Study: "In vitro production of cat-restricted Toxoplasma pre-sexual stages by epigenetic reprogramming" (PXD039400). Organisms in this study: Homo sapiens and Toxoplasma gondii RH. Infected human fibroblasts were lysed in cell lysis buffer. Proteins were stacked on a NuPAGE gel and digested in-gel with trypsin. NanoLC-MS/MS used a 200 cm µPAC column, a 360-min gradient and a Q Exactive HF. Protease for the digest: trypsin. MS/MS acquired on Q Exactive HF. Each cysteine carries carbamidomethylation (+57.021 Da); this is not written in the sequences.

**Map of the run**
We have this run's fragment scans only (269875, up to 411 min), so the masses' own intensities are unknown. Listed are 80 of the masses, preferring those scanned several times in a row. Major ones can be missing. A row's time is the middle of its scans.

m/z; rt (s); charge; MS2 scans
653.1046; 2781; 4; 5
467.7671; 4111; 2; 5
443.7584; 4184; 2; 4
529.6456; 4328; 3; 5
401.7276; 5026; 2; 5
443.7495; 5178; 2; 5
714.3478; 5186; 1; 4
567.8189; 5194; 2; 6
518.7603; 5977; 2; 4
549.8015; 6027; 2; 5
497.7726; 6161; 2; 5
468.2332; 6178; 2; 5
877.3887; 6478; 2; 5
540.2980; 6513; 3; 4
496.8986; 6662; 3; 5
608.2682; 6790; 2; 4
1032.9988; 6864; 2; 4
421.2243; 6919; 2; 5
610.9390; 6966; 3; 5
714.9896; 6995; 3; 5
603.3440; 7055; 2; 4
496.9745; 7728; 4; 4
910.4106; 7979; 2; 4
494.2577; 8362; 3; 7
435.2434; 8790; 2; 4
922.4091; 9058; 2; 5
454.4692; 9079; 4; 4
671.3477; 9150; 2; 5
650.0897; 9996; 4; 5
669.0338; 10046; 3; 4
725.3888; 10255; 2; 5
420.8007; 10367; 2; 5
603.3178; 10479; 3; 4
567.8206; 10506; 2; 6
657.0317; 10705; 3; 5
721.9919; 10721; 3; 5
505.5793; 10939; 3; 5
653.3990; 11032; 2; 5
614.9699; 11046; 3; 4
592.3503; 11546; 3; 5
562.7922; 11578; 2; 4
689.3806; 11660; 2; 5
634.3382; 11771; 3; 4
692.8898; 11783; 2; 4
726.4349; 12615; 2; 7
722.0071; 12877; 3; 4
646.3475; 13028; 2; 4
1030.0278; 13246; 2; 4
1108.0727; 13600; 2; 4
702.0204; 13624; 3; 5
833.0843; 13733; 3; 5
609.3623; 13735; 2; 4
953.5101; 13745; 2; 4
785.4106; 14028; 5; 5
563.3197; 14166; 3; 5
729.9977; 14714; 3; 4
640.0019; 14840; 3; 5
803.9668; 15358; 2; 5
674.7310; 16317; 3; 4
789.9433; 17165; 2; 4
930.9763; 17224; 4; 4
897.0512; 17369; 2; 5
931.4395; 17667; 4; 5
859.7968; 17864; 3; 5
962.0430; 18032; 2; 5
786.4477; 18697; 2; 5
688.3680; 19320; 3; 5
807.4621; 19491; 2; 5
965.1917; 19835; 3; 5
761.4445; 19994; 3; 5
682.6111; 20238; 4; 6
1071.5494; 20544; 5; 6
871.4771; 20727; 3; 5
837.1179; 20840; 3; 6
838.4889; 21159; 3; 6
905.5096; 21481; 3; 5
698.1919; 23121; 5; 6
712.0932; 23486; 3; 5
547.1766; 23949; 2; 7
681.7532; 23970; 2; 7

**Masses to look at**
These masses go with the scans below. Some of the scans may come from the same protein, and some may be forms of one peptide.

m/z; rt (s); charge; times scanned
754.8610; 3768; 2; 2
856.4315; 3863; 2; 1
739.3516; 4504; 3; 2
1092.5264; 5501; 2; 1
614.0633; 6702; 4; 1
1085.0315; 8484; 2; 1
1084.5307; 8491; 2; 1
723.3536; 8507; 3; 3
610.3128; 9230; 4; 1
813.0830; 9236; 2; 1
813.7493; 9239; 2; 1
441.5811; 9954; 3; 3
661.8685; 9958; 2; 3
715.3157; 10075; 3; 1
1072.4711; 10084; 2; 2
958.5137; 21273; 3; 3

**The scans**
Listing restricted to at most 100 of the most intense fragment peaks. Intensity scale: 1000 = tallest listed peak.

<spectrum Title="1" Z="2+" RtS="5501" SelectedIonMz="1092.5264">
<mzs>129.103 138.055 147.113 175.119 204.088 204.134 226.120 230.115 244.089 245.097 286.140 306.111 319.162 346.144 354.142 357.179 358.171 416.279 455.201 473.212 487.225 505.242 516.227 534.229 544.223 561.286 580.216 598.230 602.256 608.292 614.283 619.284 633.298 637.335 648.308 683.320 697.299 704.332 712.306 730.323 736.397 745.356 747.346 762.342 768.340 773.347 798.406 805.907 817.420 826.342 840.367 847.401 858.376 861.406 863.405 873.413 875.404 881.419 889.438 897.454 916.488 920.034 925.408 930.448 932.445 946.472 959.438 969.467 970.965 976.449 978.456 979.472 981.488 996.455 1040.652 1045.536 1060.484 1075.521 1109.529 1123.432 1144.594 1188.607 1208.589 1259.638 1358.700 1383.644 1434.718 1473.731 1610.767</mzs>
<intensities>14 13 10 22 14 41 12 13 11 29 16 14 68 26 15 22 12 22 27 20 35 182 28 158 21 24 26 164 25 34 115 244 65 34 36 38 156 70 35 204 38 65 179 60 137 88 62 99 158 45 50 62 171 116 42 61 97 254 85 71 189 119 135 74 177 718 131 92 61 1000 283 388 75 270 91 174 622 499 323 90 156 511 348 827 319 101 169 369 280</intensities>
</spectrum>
Plausible peptides:
  IDPM(ox)THDVALVTQQNWDGK [0.99]
From: Putative thioredoxin (TGRH88_021220, A0A7J6KHC8, Toxoplasma gondii)
Fragment annotation: 147.113 is y1 | 204.134 is y2 | 319.162 is y3 | 505.242 is y4 | 619.284 is y5 | 747.346 is y6 | 875.404 is y7 | 976.449 is y8 | 1075.521 is y9 | 1188.607 is y10 | 1259.638 is y11 | 1358.700 is y12 | 1473.731 is y13 | 805.907 is y14^2 | 978.456 is y17^2 | 473.212 is b4 | 826.342 is b7 | 925.408 is b8 | 996.455 is b9 | 1109.529 is b10 | 1208.589 is b11 | 129.103 is y1-18 | 487.225 is y4-18 | 602.256 is y5-17 | 730.323 is y6-17 | 858.376 is y7-17 | 959.438 is y8-17 | 946.472 is y17-64^2 | 969.467 is y17-18^2 | 455.201 is b4-18 | 762.342 is b7-64 | 861.406 is b8-64 | 932.445 is b9-64 | 1045.536 is b10-64 | 1144.594 is b11-64 | 230.115 is int. TQ | 245.097 is int. PM(ox) | 286.140 is int. DVA | 346.144 is int. PM(ox)T | 354.142 is int. THD | 358.171 is int. TQQ | 598.230 is int. PM(ox)THD | 697.299 is int. PM(ox)THDV

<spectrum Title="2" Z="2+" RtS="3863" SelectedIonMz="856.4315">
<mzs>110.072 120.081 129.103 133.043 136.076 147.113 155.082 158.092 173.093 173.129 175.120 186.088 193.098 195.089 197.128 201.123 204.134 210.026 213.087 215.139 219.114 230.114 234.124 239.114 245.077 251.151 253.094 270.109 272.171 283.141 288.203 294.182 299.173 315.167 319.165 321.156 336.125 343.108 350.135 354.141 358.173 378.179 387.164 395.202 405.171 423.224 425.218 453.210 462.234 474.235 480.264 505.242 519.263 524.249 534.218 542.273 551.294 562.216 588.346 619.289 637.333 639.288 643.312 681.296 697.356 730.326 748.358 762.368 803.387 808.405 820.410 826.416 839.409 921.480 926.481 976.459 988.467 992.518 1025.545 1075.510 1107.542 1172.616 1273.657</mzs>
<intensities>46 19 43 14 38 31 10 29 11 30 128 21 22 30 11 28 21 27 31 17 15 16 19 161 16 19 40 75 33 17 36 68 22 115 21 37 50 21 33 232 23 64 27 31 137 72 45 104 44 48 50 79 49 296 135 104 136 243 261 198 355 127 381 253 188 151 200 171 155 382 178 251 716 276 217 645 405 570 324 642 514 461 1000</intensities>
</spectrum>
Against scan 1, this peptide measures about 472.19 Da lighter. The peaks in common include scan 1's y1, y2, y3, y4, y5, y8 and y9. Moved by the same mass: that scan's b8 to 453.210 (b4 here), b10 to 637.333 (b6 here).
Plausible peptides:
  THDVALVTQQNWDGK [0.99]
From: Putative thioredoxin (TGRH88_021220, A0A7J6KHC8, Toxoplasma gondii)
Fragment annotation: 147.113 is y1 | 204.134 is y2 | 319.165 is y3 | 505.242 is y4 | 619.289 is y5 | 976.459 is y8 | 1075.510 is y9 | 239.114 is b2 | 354.141 is b3 | 453.210 is b4 | 524.249 is b5 | 637.333 is b6 | 697.356 is b12^2 | 129.103 is y1-18 | 730.326 is y6-17 | 336.125 is b3-18 | 425.218 is a4 | 358.173 is int. TQQ | 110.072 is immonium H

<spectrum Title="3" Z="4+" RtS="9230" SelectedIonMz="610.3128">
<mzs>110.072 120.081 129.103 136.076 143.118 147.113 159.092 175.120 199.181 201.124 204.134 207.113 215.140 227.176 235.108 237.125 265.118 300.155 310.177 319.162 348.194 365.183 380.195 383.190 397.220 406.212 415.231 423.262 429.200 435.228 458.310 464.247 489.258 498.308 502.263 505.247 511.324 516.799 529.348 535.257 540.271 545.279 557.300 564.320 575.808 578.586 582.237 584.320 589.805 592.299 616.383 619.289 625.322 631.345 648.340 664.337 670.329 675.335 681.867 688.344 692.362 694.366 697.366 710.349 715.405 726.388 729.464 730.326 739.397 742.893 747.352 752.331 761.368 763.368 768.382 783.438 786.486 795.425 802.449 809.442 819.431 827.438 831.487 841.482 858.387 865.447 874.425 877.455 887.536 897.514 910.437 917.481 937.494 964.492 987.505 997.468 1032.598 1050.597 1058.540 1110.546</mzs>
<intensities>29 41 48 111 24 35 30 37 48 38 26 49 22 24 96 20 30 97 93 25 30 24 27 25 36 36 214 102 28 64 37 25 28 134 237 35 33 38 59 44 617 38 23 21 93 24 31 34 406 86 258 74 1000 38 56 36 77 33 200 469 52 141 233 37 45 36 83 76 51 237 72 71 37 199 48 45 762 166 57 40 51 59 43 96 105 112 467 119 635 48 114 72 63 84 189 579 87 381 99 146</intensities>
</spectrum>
Plausible peptides:
  IRIDPMTHDVALVTQQNWDGK as its M+1 isotope [0.85]
  IRIDPMTHDVALVTQ(deam)QNWDGK [0.10]
From: Putative thioredoxin (TGRH88_021220, A0A7J6KHC8, Toxoplasma gondii)
Fragment annotation, assuming the first: 147.113 is y1 | 204.134 is y2 | 319.162 is y3 | 505.247 is y4 | 619.289 is y5 | 747.352 is y6 | 498.308 is b4 | 726.388 is b6 | 827.438 is b7 | 964.492 is b8 | 540.271 is b9^2 | 589.805 is b10^2 | 625.322 is b11^2 | 681.867 is b12^2 | 129.103 is y1-18 | 730.326 is y6-17 | 858.387 is y7-17 | 429.200 is y7-18^2 | 809.442 is b7-18 | 582.237 is int. PMTHD | 110.072 is immonium H | 159.092 is immonium W

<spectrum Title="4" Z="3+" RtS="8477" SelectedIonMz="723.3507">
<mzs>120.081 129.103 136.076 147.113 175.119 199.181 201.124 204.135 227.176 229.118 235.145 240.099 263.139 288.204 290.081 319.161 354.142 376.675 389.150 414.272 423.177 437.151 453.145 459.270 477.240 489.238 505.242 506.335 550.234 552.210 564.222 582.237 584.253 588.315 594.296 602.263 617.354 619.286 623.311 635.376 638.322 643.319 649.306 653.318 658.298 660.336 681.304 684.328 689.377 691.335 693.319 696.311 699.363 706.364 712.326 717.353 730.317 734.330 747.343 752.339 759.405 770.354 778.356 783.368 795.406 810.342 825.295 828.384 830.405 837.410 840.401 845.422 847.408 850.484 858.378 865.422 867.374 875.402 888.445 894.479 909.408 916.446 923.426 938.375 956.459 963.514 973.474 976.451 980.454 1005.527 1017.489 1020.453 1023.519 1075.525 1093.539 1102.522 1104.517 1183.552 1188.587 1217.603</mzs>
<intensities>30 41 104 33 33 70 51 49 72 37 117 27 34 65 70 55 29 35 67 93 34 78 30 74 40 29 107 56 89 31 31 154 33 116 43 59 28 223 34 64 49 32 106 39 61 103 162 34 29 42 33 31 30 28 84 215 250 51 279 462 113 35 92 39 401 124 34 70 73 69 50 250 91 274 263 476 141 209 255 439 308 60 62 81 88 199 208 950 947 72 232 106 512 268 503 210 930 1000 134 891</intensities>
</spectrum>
Against scan 1, this peptide measures about 16.01 Da lighter. Recurring here: that scan's y2, y3, y4, y5, y6, y7, y8 and y9. Shifted by that mass: scan 1's b7 to 810.342, b8 to 909.408, b9 to 980.454, b10 to 1093.539.
Plausible peptides:
  IDPMTHDVALVTQQNWDGK [0.90]
From: Putative thioredoxin (TGRH88_021220, A0A7J6KHC8, Toxoplasma gondii)
Fragment annotation: 147.113 is y1 | 204.135 is y2 | 319.161 is y3 | 505.242 is y4 | 619.286 is y5 | 747.343 is y6 | 875.402 is y7 | 976.451 is y8 | 1075.525 is y9 | 229.118 is b2 | 810.342 is b7 | 909.408 is b8 | 980.454 is b9 | 1093.539 is b10 | 129.103 is y1-18 | 602.263 is y5-17 | 730.317 is y6-17 | 858.378 is y7-17 | 638.322 is b12-18^2 | 916.446 is b16-18^2 | 201.124 is a2 | 717.353 is parent-18^3 | 354.142 is int. THD | 582.237 is int. PMTHD | 681.304 is int. PMTHDV

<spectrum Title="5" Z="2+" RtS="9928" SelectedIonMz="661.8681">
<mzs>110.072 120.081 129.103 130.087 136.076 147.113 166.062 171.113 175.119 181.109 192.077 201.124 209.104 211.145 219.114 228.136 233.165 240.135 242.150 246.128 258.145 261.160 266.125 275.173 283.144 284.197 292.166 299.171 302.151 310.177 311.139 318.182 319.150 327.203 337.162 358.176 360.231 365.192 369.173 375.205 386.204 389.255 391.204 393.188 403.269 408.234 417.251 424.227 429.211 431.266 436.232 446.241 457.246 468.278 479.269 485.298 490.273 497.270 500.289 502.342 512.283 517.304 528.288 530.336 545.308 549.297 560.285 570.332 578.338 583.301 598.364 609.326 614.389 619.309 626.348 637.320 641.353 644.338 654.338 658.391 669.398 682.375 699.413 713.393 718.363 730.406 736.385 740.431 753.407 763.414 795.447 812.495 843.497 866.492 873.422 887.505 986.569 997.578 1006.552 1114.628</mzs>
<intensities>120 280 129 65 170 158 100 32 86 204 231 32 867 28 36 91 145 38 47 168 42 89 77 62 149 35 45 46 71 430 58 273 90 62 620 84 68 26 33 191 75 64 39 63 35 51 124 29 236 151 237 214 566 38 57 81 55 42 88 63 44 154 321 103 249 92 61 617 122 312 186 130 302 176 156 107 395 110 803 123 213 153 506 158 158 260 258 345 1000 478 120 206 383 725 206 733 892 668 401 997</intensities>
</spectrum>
Plausible peptides:
  AHQVFAVLFYK [0.99]
From: Putative thioredoxin (TGRH88_021220, A0A7J6KHC8, Toxoplasma gondii)
Fragment annotation: 147.113 is y1 | 310.177 is y2 | 457.246 is y3 | 570.332 is y4 | 669.398 is y5 | 740.431 is y6 | 887.505 is y7 | 986.569 is y8 | 1114.628 is y9 | 626.348 is y10^2 | 209.104 is b2 | 337.162 is b3 | 436.232 is b4 | 583.301 is b5 | 654.338 is b6 | 753.407 is b7 | 866.492 is b8 | 129.103 is y1-18 | 130.087 is y1-17 | 292.166 is y2-18 | 319.150 is b3-18 | 736.385 is b7-17 | 181.109 is a2 | 408.234 is a4 | 171.113 is int. AV | 219.114 is int. FA | 228.136 is int. QV | 233.165 is int. LF-28 | 261.160 is int. LF | 266.125 is int. HQ | 283.144 is int. FY-28 | 284.197 is int. AVL | 311.139 is int. FY | 318.182 is int. VFA | 360.231 is int. VLF | 365.192 is int. HQV | 375.205 is int. QVF | 417.251 is int. VFAV | 424.227 is int. LFY | 431.266 is int. FAVL | 446.241 is int. QVFA | 110.072 is immonium H | 120.081 is immonium F | 136.076 is immonium Y

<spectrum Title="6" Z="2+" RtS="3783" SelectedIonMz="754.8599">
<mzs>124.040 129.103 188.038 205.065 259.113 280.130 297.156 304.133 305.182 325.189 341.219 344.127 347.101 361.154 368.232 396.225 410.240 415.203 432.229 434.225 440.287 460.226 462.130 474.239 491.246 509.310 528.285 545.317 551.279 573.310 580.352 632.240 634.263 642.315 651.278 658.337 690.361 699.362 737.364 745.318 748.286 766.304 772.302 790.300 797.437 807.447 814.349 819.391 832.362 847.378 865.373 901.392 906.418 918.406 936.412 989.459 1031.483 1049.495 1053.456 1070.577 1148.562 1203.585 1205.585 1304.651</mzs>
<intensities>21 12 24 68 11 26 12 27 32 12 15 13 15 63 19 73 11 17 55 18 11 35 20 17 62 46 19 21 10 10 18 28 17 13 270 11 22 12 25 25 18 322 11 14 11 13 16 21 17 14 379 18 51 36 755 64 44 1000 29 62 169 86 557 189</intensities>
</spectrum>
Plausible peptides:
  GM(ox)VGVLAVDCGESAK [0.99]
From: Putative thioredoxin (TGRH88_021220, A0A7J6KHC8, Toxoplasma gondii)
Fragment annotation: 305.182 is y3 | 434.225 is y4 | 491.246 is y5 | 651.278 is y6 | 766.304 is y7 | 865.373 is y8 | 936.412 is y9 | 1049.495 is y10 | 1148.562 is y11 | 1205.585 is y12 | 1304.651 is y13 | 205.065 is b2 | 304.133 is b3 | 361.154 is b4 | 460.226 is b5 | 573.310 is b6 | 129.103 is y1-18 | 918.406 is y9-18 | 1031.483 is y10-18 | 297.156 is b4-64 | 396.225 is b5-64 | 509.310 is b6-64 | 432.229 is a5 | 341.219 is int. GVLA | 347.101 is int. CGE | 462.130 is int. DCGE

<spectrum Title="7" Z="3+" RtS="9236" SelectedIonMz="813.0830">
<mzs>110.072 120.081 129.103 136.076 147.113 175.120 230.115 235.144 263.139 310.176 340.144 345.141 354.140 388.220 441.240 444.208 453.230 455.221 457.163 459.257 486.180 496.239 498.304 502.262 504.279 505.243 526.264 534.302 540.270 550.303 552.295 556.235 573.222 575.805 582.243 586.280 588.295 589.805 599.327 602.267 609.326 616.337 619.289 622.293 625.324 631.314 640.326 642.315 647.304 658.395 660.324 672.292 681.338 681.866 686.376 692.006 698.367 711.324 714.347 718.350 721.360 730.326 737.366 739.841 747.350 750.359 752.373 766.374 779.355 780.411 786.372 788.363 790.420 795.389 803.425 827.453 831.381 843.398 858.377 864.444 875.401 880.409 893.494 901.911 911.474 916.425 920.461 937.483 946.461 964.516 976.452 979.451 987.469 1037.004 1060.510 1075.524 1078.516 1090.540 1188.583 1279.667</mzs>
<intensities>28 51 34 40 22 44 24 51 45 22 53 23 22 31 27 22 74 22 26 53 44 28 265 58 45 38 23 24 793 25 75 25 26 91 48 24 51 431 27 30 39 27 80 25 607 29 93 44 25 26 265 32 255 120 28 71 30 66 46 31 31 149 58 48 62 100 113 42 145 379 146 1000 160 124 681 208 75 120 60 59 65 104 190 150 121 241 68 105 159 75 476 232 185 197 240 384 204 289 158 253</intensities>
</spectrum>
Compared with scan 4, this peptide measures about 269.20 Da heavier. The peaks in common include scan 4's y1, y4, y5, y6, y7, y8 and y9. Shifted by that mass: that scan's b2 to 498.304 (b4 here).
Plausible peptides:
  IRIDPMTHDVALVTQQNWDGK [0.99]
From: Putative thioredoxin (TGRH88_021220, A0A7J6KHC8, Toxoplasma gondii)
Fragment annotation: 147.113 is y1 | 505.243 is y4 | 619.289 is y5 | 747.350 is y6 | 875.401 is y7 | 976.452 is y8 | 1075.524 is y9 | 737.366 is y13^2 | 498.304 is b4 | 827.453 is b7 | 964.516 is b8 | 540.270 is b9^2 | 589.805 is b10^2 | 625.324 is b11^2 | 681.866 is b12^2 | 129.103 is y1-18 | 602.267 is y5-17 | 730.326 is y6-17 | 858.377 is y7-17 | 354.140 is int. THD | 110.072 is immonium H

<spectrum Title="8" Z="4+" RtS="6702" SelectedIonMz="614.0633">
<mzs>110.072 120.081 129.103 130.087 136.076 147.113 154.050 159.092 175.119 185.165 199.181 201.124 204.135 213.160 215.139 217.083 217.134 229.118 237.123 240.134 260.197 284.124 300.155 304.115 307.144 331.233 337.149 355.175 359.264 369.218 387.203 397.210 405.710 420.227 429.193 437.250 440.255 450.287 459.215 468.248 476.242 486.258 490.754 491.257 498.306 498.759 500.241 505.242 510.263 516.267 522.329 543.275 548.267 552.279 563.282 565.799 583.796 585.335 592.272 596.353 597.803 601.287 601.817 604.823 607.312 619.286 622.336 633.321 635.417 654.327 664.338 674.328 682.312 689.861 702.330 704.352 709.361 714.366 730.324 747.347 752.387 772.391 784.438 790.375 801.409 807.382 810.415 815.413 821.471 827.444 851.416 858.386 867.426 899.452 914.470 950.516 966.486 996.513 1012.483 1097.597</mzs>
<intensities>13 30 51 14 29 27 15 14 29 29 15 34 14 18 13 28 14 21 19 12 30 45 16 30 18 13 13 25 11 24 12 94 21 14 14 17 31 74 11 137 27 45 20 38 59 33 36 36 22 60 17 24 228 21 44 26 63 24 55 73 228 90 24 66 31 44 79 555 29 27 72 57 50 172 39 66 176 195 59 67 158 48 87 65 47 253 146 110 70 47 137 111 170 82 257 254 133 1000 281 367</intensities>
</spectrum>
Against scan 7, the neutral mass is about 16.00 Da heavier. Shared peaks include scan 7's b4, y1, y4, y5 and y6. Moved by the same mass, divided by the ion's charge: scan 7's b9^2 to 548.267, b10^2 to 597.803, b11^2 to 633.321, b12^2 to 689.861.
Plausible peptides:
  IRIDPM(ox)THDVALVTQQNWDGK [0.99]
From: Putative thioredoxin (TGRH88_021220, A0A7J6KHC8, Toxoplasma gondii)
Fragment annotation: 147.113 is y1 | 204.135 is y2 | 505.242 is y4 | 619.286 is y5 | 747.347 is y6 | 498.306 is b4 | 490.754 is b8^2 | 548.267 is b9^2 | 597.803 is b10^2 | 633.321 is b11^2 | 689.861 is b12^2 | 129.103 is y1-18 | 130.087 is y1-17 | 730.324 is y6-17 | 966.486 is b17-17^2 | 429.193 is int. QNW | 110.072 is immonium H | 159.092 is immonium W

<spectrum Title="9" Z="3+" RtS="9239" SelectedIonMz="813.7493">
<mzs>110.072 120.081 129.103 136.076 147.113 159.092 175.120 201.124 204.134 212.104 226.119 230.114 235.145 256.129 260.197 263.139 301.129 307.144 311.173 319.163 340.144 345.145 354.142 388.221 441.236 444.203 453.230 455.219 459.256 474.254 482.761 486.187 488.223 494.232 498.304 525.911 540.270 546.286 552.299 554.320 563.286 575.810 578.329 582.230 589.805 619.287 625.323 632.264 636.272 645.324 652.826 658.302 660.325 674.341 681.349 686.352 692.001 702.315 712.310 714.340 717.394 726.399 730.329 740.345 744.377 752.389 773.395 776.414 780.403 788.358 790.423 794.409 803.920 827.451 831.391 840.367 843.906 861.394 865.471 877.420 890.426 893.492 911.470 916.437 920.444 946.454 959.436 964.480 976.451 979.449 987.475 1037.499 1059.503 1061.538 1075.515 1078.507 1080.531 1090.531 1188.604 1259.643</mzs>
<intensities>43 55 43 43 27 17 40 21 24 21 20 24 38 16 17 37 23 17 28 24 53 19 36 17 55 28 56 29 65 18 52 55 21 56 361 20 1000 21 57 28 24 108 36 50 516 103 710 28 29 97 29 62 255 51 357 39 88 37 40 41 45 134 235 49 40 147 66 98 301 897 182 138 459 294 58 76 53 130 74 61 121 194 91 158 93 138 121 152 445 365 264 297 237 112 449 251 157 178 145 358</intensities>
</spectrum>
Plausible peptides:
  IRIDPMTHDVALVTQQNWDGK as its M+2 isotope [0.99]
From: Putative thioredoxin (TGRH88_021220, A0A7J6KHC8, Toxoplasma gondii)
Fragment annotation: 147.113 is y1 | 204.134 is y2 | 319.163 is y3 | 619.287 is y5 | 976.451 is y8 | 1075.515 is y9 | 1188.604 is y10 | 1259.643 is y11 | 498.304 is b4 | 726.399 is b6 | 827.451 is b7 | 482.761 is b8^2 | 540.270 is b9^2 | 589.805 is b10^2 | 625.323 is b11^2 | 129.103 is y1-18 | 578.329 is b5-17 | 201.124 is int. VT | 212.104 is int. TQ-18 | 230.114 is int. TQ | 301.129 is int. NW | 354.142 is int. THD | 110.072 is immonium H | 159.092 is immonium W

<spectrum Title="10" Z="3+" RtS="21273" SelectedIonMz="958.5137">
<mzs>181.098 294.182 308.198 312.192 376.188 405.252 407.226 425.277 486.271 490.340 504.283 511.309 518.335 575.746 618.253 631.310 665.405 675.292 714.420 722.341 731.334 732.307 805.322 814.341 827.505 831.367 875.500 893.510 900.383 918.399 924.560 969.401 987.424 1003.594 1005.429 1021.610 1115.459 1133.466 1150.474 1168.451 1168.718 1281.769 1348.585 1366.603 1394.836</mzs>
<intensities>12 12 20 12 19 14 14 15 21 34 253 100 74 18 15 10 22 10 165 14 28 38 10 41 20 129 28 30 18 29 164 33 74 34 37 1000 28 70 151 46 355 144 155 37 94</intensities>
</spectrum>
Plausible peptides:
  LCTDQNVSSYPTILIFPPLPLPPYK [0.99]
From: Putative thioredoxin (TGRH88_021220, A0A7J6KHC8, Toxoplasma gondii)
Fragment annotation: 407.226 is y3 | 504.283 is y4 | 714.420 is y6 | 827.505 is y7 | 924.560 is y8 | 1021.610 is y9 | 511.309 is y9^2 | 1281.769 is y11 | 1394.836 is y12 | 618.253 is b5 | 732.307 is b6 | 831.367 is b7 | 918.399 is b8 | 1005.429 is b9 | 1366.603 is b12 | 486.271 is y4-18 | 814.341 is b7-17 | 900.383 is b8-18 | 987.424 is b9-18 | 1150.474 is b10-18 | 1348.585 is b12-18 | 294.182 is int. PTI-18 | 308.198 is int. PPL | 312.192 is int. PTI | 405.252 is int. PPLP | 425.277 is int. PTIL | 518.335 is int. PPLPL

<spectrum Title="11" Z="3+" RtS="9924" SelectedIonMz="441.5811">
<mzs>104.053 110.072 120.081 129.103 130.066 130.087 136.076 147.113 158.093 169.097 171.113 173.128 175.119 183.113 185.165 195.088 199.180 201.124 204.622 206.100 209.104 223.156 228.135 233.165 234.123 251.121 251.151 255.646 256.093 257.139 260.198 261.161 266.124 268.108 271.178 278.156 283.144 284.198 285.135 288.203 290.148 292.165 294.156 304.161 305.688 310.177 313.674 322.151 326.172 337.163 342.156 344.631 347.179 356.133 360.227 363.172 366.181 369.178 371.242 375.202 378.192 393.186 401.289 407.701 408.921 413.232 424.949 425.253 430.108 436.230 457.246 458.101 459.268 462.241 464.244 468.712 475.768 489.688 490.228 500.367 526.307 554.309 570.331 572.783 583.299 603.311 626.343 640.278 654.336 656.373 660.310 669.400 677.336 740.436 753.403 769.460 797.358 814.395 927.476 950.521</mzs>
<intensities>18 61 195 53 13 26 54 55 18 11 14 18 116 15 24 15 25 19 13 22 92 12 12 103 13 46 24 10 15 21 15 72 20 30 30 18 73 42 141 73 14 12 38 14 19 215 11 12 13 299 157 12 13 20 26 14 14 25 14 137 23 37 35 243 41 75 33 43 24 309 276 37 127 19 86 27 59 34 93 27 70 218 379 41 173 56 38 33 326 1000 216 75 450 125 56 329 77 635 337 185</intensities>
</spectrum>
Same neutral mass as scan 5, at another charge and at about the same time. Shared peaks include that scan's b7, y1, y2, y3, y4, y5, y6 and y10^2.
Plausible peptides:
  AHQVFAVLFYK [0.99]
From: Putative thioredoxin (TGRH88_021220, A0A7J6KHC8, Toxoplasma gondii)
Fragment annotation: 147.113 is y1 | 310.177 is y2 | 457.246 is y3 | 570.331 is y4 | 669.400 is y5 | 740.436 is y6 | 626.343 is y10^2 | 209.104 is b2 | 337.163 is b3 | 436.230 is b4 | 583.299 is b5 | 654.336 is b6 | 753.403 is b7 | 129.103 is y1-18 | 130.087 is y1-17 | 292.165 is y2-18 | 284.198 is int. AVL | 360.227 is int. VLF | 375.202 is int. QVF | 110.072 is immonium H | 120.081 is immonium F | 136.076 is immonium Y

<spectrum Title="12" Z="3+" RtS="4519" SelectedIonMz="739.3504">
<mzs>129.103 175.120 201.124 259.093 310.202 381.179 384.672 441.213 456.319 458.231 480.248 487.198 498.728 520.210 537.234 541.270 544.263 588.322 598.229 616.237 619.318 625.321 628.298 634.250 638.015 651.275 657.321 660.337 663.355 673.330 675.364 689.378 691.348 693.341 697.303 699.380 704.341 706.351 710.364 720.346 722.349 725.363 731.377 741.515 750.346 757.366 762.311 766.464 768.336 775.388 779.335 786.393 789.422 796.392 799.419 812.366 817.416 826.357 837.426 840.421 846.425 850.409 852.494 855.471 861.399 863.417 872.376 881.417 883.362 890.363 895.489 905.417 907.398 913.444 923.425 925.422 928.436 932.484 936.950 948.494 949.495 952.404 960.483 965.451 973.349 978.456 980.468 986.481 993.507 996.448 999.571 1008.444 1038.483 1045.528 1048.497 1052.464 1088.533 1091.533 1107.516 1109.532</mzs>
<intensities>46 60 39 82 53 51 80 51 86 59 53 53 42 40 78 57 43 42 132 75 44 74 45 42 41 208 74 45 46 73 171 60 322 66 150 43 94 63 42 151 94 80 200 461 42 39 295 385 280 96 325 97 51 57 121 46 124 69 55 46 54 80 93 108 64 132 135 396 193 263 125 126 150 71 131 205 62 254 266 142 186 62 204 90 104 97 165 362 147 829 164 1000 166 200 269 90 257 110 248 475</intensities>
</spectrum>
Plausible peptides:
  IDPM(ox)THDVALVTQQNW(diox)DGK [0.35]
From: Putative thioredoxin (TGRH88_021220, A0A7J6KHC8, Toxoplasma gondii), if the peptide is right
Fragment annotation: 537.234 is y4 | 651.275 is y5 | 779.335 is y6 | 907.398 is y7 | 1008.444 is y8 | 1107.516 is y9 | 826.357 is b7 | 925.422 is b8 | 996.448 is b9 | 498.728 is b9^2 | 1109.532 is b10 | 840.421 is b15^2 | 129.103 is y1-18 | 520.210 is y4-17 | 634.250 is y5-17 | 762.311 is y6-17 | 890.363 is y7-17 | 863.417 is y15-18^2 | 936.950 is y16-18^2 | 978.456 is b9-18 | 1091.533 is b10-18 | 710.364 is b13-18^2 | 201.124 is a2 | 598.229 is int. PM(ox)THD | 697.303 is int. PM(ox)THDV

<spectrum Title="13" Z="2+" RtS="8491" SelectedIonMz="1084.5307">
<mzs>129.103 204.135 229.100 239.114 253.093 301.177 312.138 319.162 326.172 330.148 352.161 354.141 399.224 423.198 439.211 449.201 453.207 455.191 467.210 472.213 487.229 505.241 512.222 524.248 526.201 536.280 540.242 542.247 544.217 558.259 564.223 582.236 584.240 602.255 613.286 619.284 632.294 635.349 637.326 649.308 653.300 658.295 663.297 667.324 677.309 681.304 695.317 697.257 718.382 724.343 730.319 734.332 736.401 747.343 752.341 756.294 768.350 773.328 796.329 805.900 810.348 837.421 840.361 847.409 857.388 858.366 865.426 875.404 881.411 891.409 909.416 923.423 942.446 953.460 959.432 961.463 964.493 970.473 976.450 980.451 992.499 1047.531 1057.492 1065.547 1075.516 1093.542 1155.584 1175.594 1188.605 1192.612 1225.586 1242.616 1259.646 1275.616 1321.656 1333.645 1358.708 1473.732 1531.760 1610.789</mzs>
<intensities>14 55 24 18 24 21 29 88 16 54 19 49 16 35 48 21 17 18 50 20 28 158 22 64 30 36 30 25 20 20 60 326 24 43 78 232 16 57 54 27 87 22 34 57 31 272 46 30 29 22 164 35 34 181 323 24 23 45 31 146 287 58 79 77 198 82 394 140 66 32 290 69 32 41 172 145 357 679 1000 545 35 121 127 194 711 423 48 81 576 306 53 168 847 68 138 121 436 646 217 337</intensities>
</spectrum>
The same neutral mass as scan 4, at another charge and at about the same time. Recurring here: scan 4's y2, y3, y4, y5, y6, y7, y8 and y9.
Plausible peptides:
  IDPMTHDVALVTQQNWDGK [0.99]
From: Putative thioredoxin (TGRH88_021220, A0A7J6KHC8, Toxoplasma gondii)
Fragment annotation: 204.135 is y2 | 319.162 is y3 | 505.241 is y4 | 619.284 is y5 | 747.343 is y6 | 875.404 is y7 | 976.450 is y8 | 1075.516 is y9 | 1188.605 is y10 | 1259.646 is y11 | 1358.708 is y12 | 1473.732 is y13 | 1610.789 is y14 | 805.900 is y14^2 | 970.473 is y17^2 | 326.172 is b3 | 558.259 is b5 | 695.317 is b6 | 810.348 is b7 | 909.416 is b8 | 980.451 is b9 | 1093.542 is b10 | 1192.612 is b11 | 129.103 is y1-18 | 487.229 is y4-18 | 602.255 is y5-17 | 730.319 is y6-17 | 857.388 is y7-18 | 858.366 is y7-17 | 959.432 is y8-17 | 1242.616 is y11-17 | 961.463 is y17-18^2 | 677.309 is b6-18 | 891.409 is b8-18 | 1531.760 is b14-18 | 667.324 is a6 | 1065.547 is a10 | 229.100 is int. PM | 239.114 is int. TH | 253.093 is int. HD | 312.138 is int. PMT-18 | 330.148 is int. PMT | 352.161 is int. HDV | 354.141 is int. THD | 399.224 is int. DVAL | 423.198 is int. HDVA | 453.207 is int. THDV | 467.210 is int. PMTH | 472.213 is int. TQQN | 544.217 is int. QNWD | 582.236 is int. PMTHD | 681.304 is int. PMTHDV

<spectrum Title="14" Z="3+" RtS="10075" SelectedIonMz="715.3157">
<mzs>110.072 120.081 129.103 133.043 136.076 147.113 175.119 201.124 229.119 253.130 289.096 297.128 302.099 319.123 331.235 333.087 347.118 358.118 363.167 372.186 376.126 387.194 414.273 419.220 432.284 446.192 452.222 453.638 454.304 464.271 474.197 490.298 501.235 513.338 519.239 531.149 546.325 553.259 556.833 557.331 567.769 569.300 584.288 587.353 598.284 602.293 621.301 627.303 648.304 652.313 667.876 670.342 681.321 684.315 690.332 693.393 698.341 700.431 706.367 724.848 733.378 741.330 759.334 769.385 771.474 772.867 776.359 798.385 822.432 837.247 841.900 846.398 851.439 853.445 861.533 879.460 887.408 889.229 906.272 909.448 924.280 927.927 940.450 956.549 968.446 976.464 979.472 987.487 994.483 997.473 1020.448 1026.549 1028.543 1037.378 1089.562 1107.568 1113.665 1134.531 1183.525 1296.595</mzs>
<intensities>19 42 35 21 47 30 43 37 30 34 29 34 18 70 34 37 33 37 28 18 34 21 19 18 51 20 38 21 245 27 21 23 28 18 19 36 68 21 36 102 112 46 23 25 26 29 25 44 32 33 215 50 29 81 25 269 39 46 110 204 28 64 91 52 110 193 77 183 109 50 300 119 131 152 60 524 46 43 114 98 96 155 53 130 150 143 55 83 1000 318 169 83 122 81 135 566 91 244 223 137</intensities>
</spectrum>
Plausible peptides:
  DGCSECQSLLDGEFNTLAK [0.99]
From: Putative thioredoxin (TGRH88_021220, A0A7J6KHC8, Toxoplasma gondii)
Fragment annotation: 147.113 is y1 | 331.235 is y3 | 432.284 is y4 | 546.325 is y5 | 693.393 is y6 | 822.432 is y7 | 879.460 is y8 | 994.483 is y9 | 1107.568 is y10 | 798.385 is y14^2 | 333.087 is b3 | 837.247 is b7 | 924.280 is b8 | 1037.378 is b9 | 129.103 is y1-18 | 201.124 is y2-17 | 414.273 is y4-18 | 976.464 is y9-18 | 1089.562 is y10-18 | 531.149 is b5-18 | 906.272 is b8-18 | 302.099 is int. DGE | 358.118 is int. CQS-18 | 363.167 is int. FNT | 376.126 is int. CQS | 120.081 is immonium F | 133.043 is immonium C(cam)

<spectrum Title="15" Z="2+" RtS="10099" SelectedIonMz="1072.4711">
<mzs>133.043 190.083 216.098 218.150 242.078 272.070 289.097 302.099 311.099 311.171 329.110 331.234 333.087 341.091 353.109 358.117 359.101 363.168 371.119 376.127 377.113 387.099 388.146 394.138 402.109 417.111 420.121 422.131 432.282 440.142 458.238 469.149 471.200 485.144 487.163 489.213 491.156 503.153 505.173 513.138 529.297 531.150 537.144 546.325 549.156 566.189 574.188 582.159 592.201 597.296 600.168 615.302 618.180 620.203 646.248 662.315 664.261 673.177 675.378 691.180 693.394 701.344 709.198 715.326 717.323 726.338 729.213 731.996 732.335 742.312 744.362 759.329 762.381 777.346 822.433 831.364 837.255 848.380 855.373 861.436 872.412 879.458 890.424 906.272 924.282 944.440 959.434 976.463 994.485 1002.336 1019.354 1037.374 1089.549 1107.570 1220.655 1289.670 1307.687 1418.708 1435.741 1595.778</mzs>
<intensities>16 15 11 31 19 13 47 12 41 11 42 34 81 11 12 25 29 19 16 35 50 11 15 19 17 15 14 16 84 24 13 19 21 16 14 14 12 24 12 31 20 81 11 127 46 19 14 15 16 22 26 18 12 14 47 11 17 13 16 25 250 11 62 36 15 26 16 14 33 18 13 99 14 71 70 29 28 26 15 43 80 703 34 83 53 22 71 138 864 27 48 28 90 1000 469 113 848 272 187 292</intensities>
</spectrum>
Same neutral mass as scan 14, in a different charge state and at about the same time. Shared peaks include scan 14's y3, y4, y5, y6, y7, y8, y9 and y10.
Plausible peptides:
  DGCSECQSLLDGEFNTLAK [0.99]
From: Putative thioredoxin (TGRH88_021220, A0A7J6KHC8, Toxoplasma gondii)
Fragment annotation: 218.150 is y2 | 331.234 is y3 | 432.282 is y4 | 546.325 is y5 | 693.394 is y6 | 822.433 is y7 | 879.458 is y8 | 994.485 is y9 | 1107.570 is y10 | 1220.655 is y11 | 1307.687 is y12 | 1435.741 is y13 | 1595.778 is y14 | 333.087 is b3 | 420.121 is b4 | 709.198 is b6 | 837.255 is b7 | 924.282 is b8 | 1037.374 is b9 | 529.297 is y5-17 | 675.378 is y6-18 | 1289.670 is y12-18 | 1418.708 is y13-17 | 402.109 is b4-18 | 531.150 is b5-18 | 691.180 is b6-18 | 906.272 is b8-18 | 1019.354 is b9-18 | 216.098 is int. QS | 289.097 is int. CQ | 302.099 is int. DGE | 358.117 is int. CQS-18 | 359.101 is int. CSE-18 | 363.168 is int. FNT | 376.127 is int. CQS | 377.113 is int. CSE | 489.213 is int. CQSL | 505.173 is int. SECQ | 537.144 is int. CSEC | 133.043 is immonium C(cam)

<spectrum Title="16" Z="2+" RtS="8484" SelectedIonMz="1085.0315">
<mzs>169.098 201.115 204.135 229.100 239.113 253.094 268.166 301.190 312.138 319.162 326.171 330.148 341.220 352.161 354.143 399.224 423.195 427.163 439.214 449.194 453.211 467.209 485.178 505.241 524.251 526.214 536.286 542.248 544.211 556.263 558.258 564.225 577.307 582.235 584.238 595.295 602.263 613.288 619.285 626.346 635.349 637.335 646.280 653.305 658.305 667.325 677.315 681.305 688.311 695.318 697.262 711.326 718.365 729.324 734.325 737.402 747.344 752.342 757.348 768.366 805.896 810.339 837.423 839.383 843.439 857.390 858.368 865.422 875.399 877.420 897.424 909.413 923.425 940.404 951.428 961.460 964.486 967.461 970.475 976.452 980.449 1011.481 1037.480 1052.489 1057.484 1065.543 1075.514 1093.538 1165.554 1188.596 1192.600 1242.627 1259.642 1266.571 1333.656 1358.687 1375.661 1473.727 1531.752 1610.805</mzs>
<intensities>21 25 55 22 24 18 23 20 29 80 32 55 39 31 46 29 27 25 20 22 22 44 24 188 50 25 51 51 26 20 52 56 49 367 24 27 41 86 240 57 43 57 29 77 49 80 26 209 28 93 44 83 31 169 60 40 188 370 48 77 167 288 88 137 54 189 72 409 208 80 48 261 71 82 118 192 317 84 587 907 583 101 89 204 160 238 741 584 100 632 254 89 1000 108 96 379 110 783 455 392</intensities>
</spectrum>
Plausible peptides:
  IDPMTHDVALVTQQNWDGK as its M+1 isotope [0.99]
From: Putative thioredoxin (TGRH88_021220, A0A7J6KHC8, Toxoplasma gondii)
Fragment annotation: 204.135 is y2 | 319.162 is y3 | 505.241 is y4 | 619.285 is y5 | 747.344 is y6 | 875.399 is y7 | 976.452 is y8 | 1075.514 is y9 | 1188.596 is y10 | 1259.642 is y11 | 1358.687 is y12 | 1473.727 is y13 | 1610.805 is y14 | 805.896 is y14^2 | 970.475 is y17^2 | 326.171 is b3 | 558.258 is b5 | 695.318 is b6 | 810.339 is b7 | 909.413 is b8 | 980.449 is b9 | 1093.538 is b10 | 1192.600 is b11 | 1011.481 is b18^2 | 602.263 is y5-17 | 729.324 is y6-18 | 857.390 is y7-18 | 858.368 is y7-17 | 1242.627 is y11-17 | 961.460 is y17-18^2 | 677.315 is b6-18 | 1531.752 is b14-18 | 667.325 is a6 | 1065.543 is a10 | 229.100 is int. PM | 239.113 is int. TH | 253.094 is int. HD | 312.138 is int. PMT-18 | 330.148 is int. PMT | 352.161 is int. HDV | 354.143 is int. THD | 399.224 is int. DVAL | 453.211 is int. THDV | 467.209 is int. PMTH | 485.178 is int. MTHD | 582.235 is int. PMTHD | 681.305 is int. PMTHDV

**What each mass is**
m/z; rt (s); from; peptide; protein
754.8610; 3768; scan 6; GM(ox)VGVLAVDCGESAK; Putative thioredoxin (A0A7J6KHC8)
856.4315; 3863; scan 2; THDVALVTQQNWDGK; Putative thioredoxin (A0A7J6KHC8)
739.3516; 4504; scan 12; IDPM(ox)THDVALVTQQNW(diox)DGK (only a guess); Putative thioredoxin (A0A7J6KHC8), if the peptide is right
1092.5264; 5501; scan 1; IDPM(ox)THDVALVTQQNWDGK; Putative thioredoxin (A0A7J6KHC8)
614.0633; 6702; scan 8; IRIDPM(ox)THDVALVTQQNWDGK; Putative thioredoxin (A0A7J6KHC8)
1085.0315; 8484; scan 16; IDPMTHDVALVTQQNWDGK as its M+1 isotope; Putative thioredoxin (A0A7J6KHC8)
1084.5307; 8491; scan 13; IDPMTHDVALVTQQNWDGK; Putative thioredoxin (A0A7J6KHC8)
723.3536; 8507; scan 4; IDPMTHDVALVTQQNWDGK; Putative thioredoxin (A0A7J6KHC8)
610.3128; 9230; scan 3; IRIDPMTHDVALVTQQNWDGK as its M+1 isotope; Putative thioredoxin (A0A7J6KHC8)
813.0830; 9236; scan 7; IRIDPMTHDVALVTQQNWDGK; Putative thioredoxin (A0A7J6KHC8)
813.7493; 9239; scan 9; IRIDPMTHDVALVTQQNWDGK as its M+2 isotope; Putative thioredoxin (A0A7J6KHC8)
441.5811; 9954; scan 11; AHQVFAVLFYK; Putative thioredoxin (A0A7J6KHC8)
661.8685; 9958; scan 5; AHQVFAVLFYK; Putative thioredoxin (A0A7J6KHC8)
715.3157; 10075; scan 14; DGCSECQSLLDGEFNTLAK; Putative thioredoxin (A0A7J6KHC8)
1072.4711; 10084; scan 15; DGCSECQSLLDGEFNTLAK; Putative thioredoxin (A0A7J6KHC8)
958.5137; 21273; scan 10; LCTDQNVSSYPTILIFPPLPLPPYK; Putative thioredoxin (A0A7J6KHC8)

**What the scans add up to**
- Scans 1, 2, 3, 4, 5, 6, 7, 8, 9, 10, 11, 13, 14, 15 and 16: 7 peptides of Putative thioredoxin (TGRH88_021220, A0A7J6KHC8, Toxoplasma gondii). These scans cover residues 157-177, 183-212 and 216-255 of its 555 residues. Scan 12 may belong here too.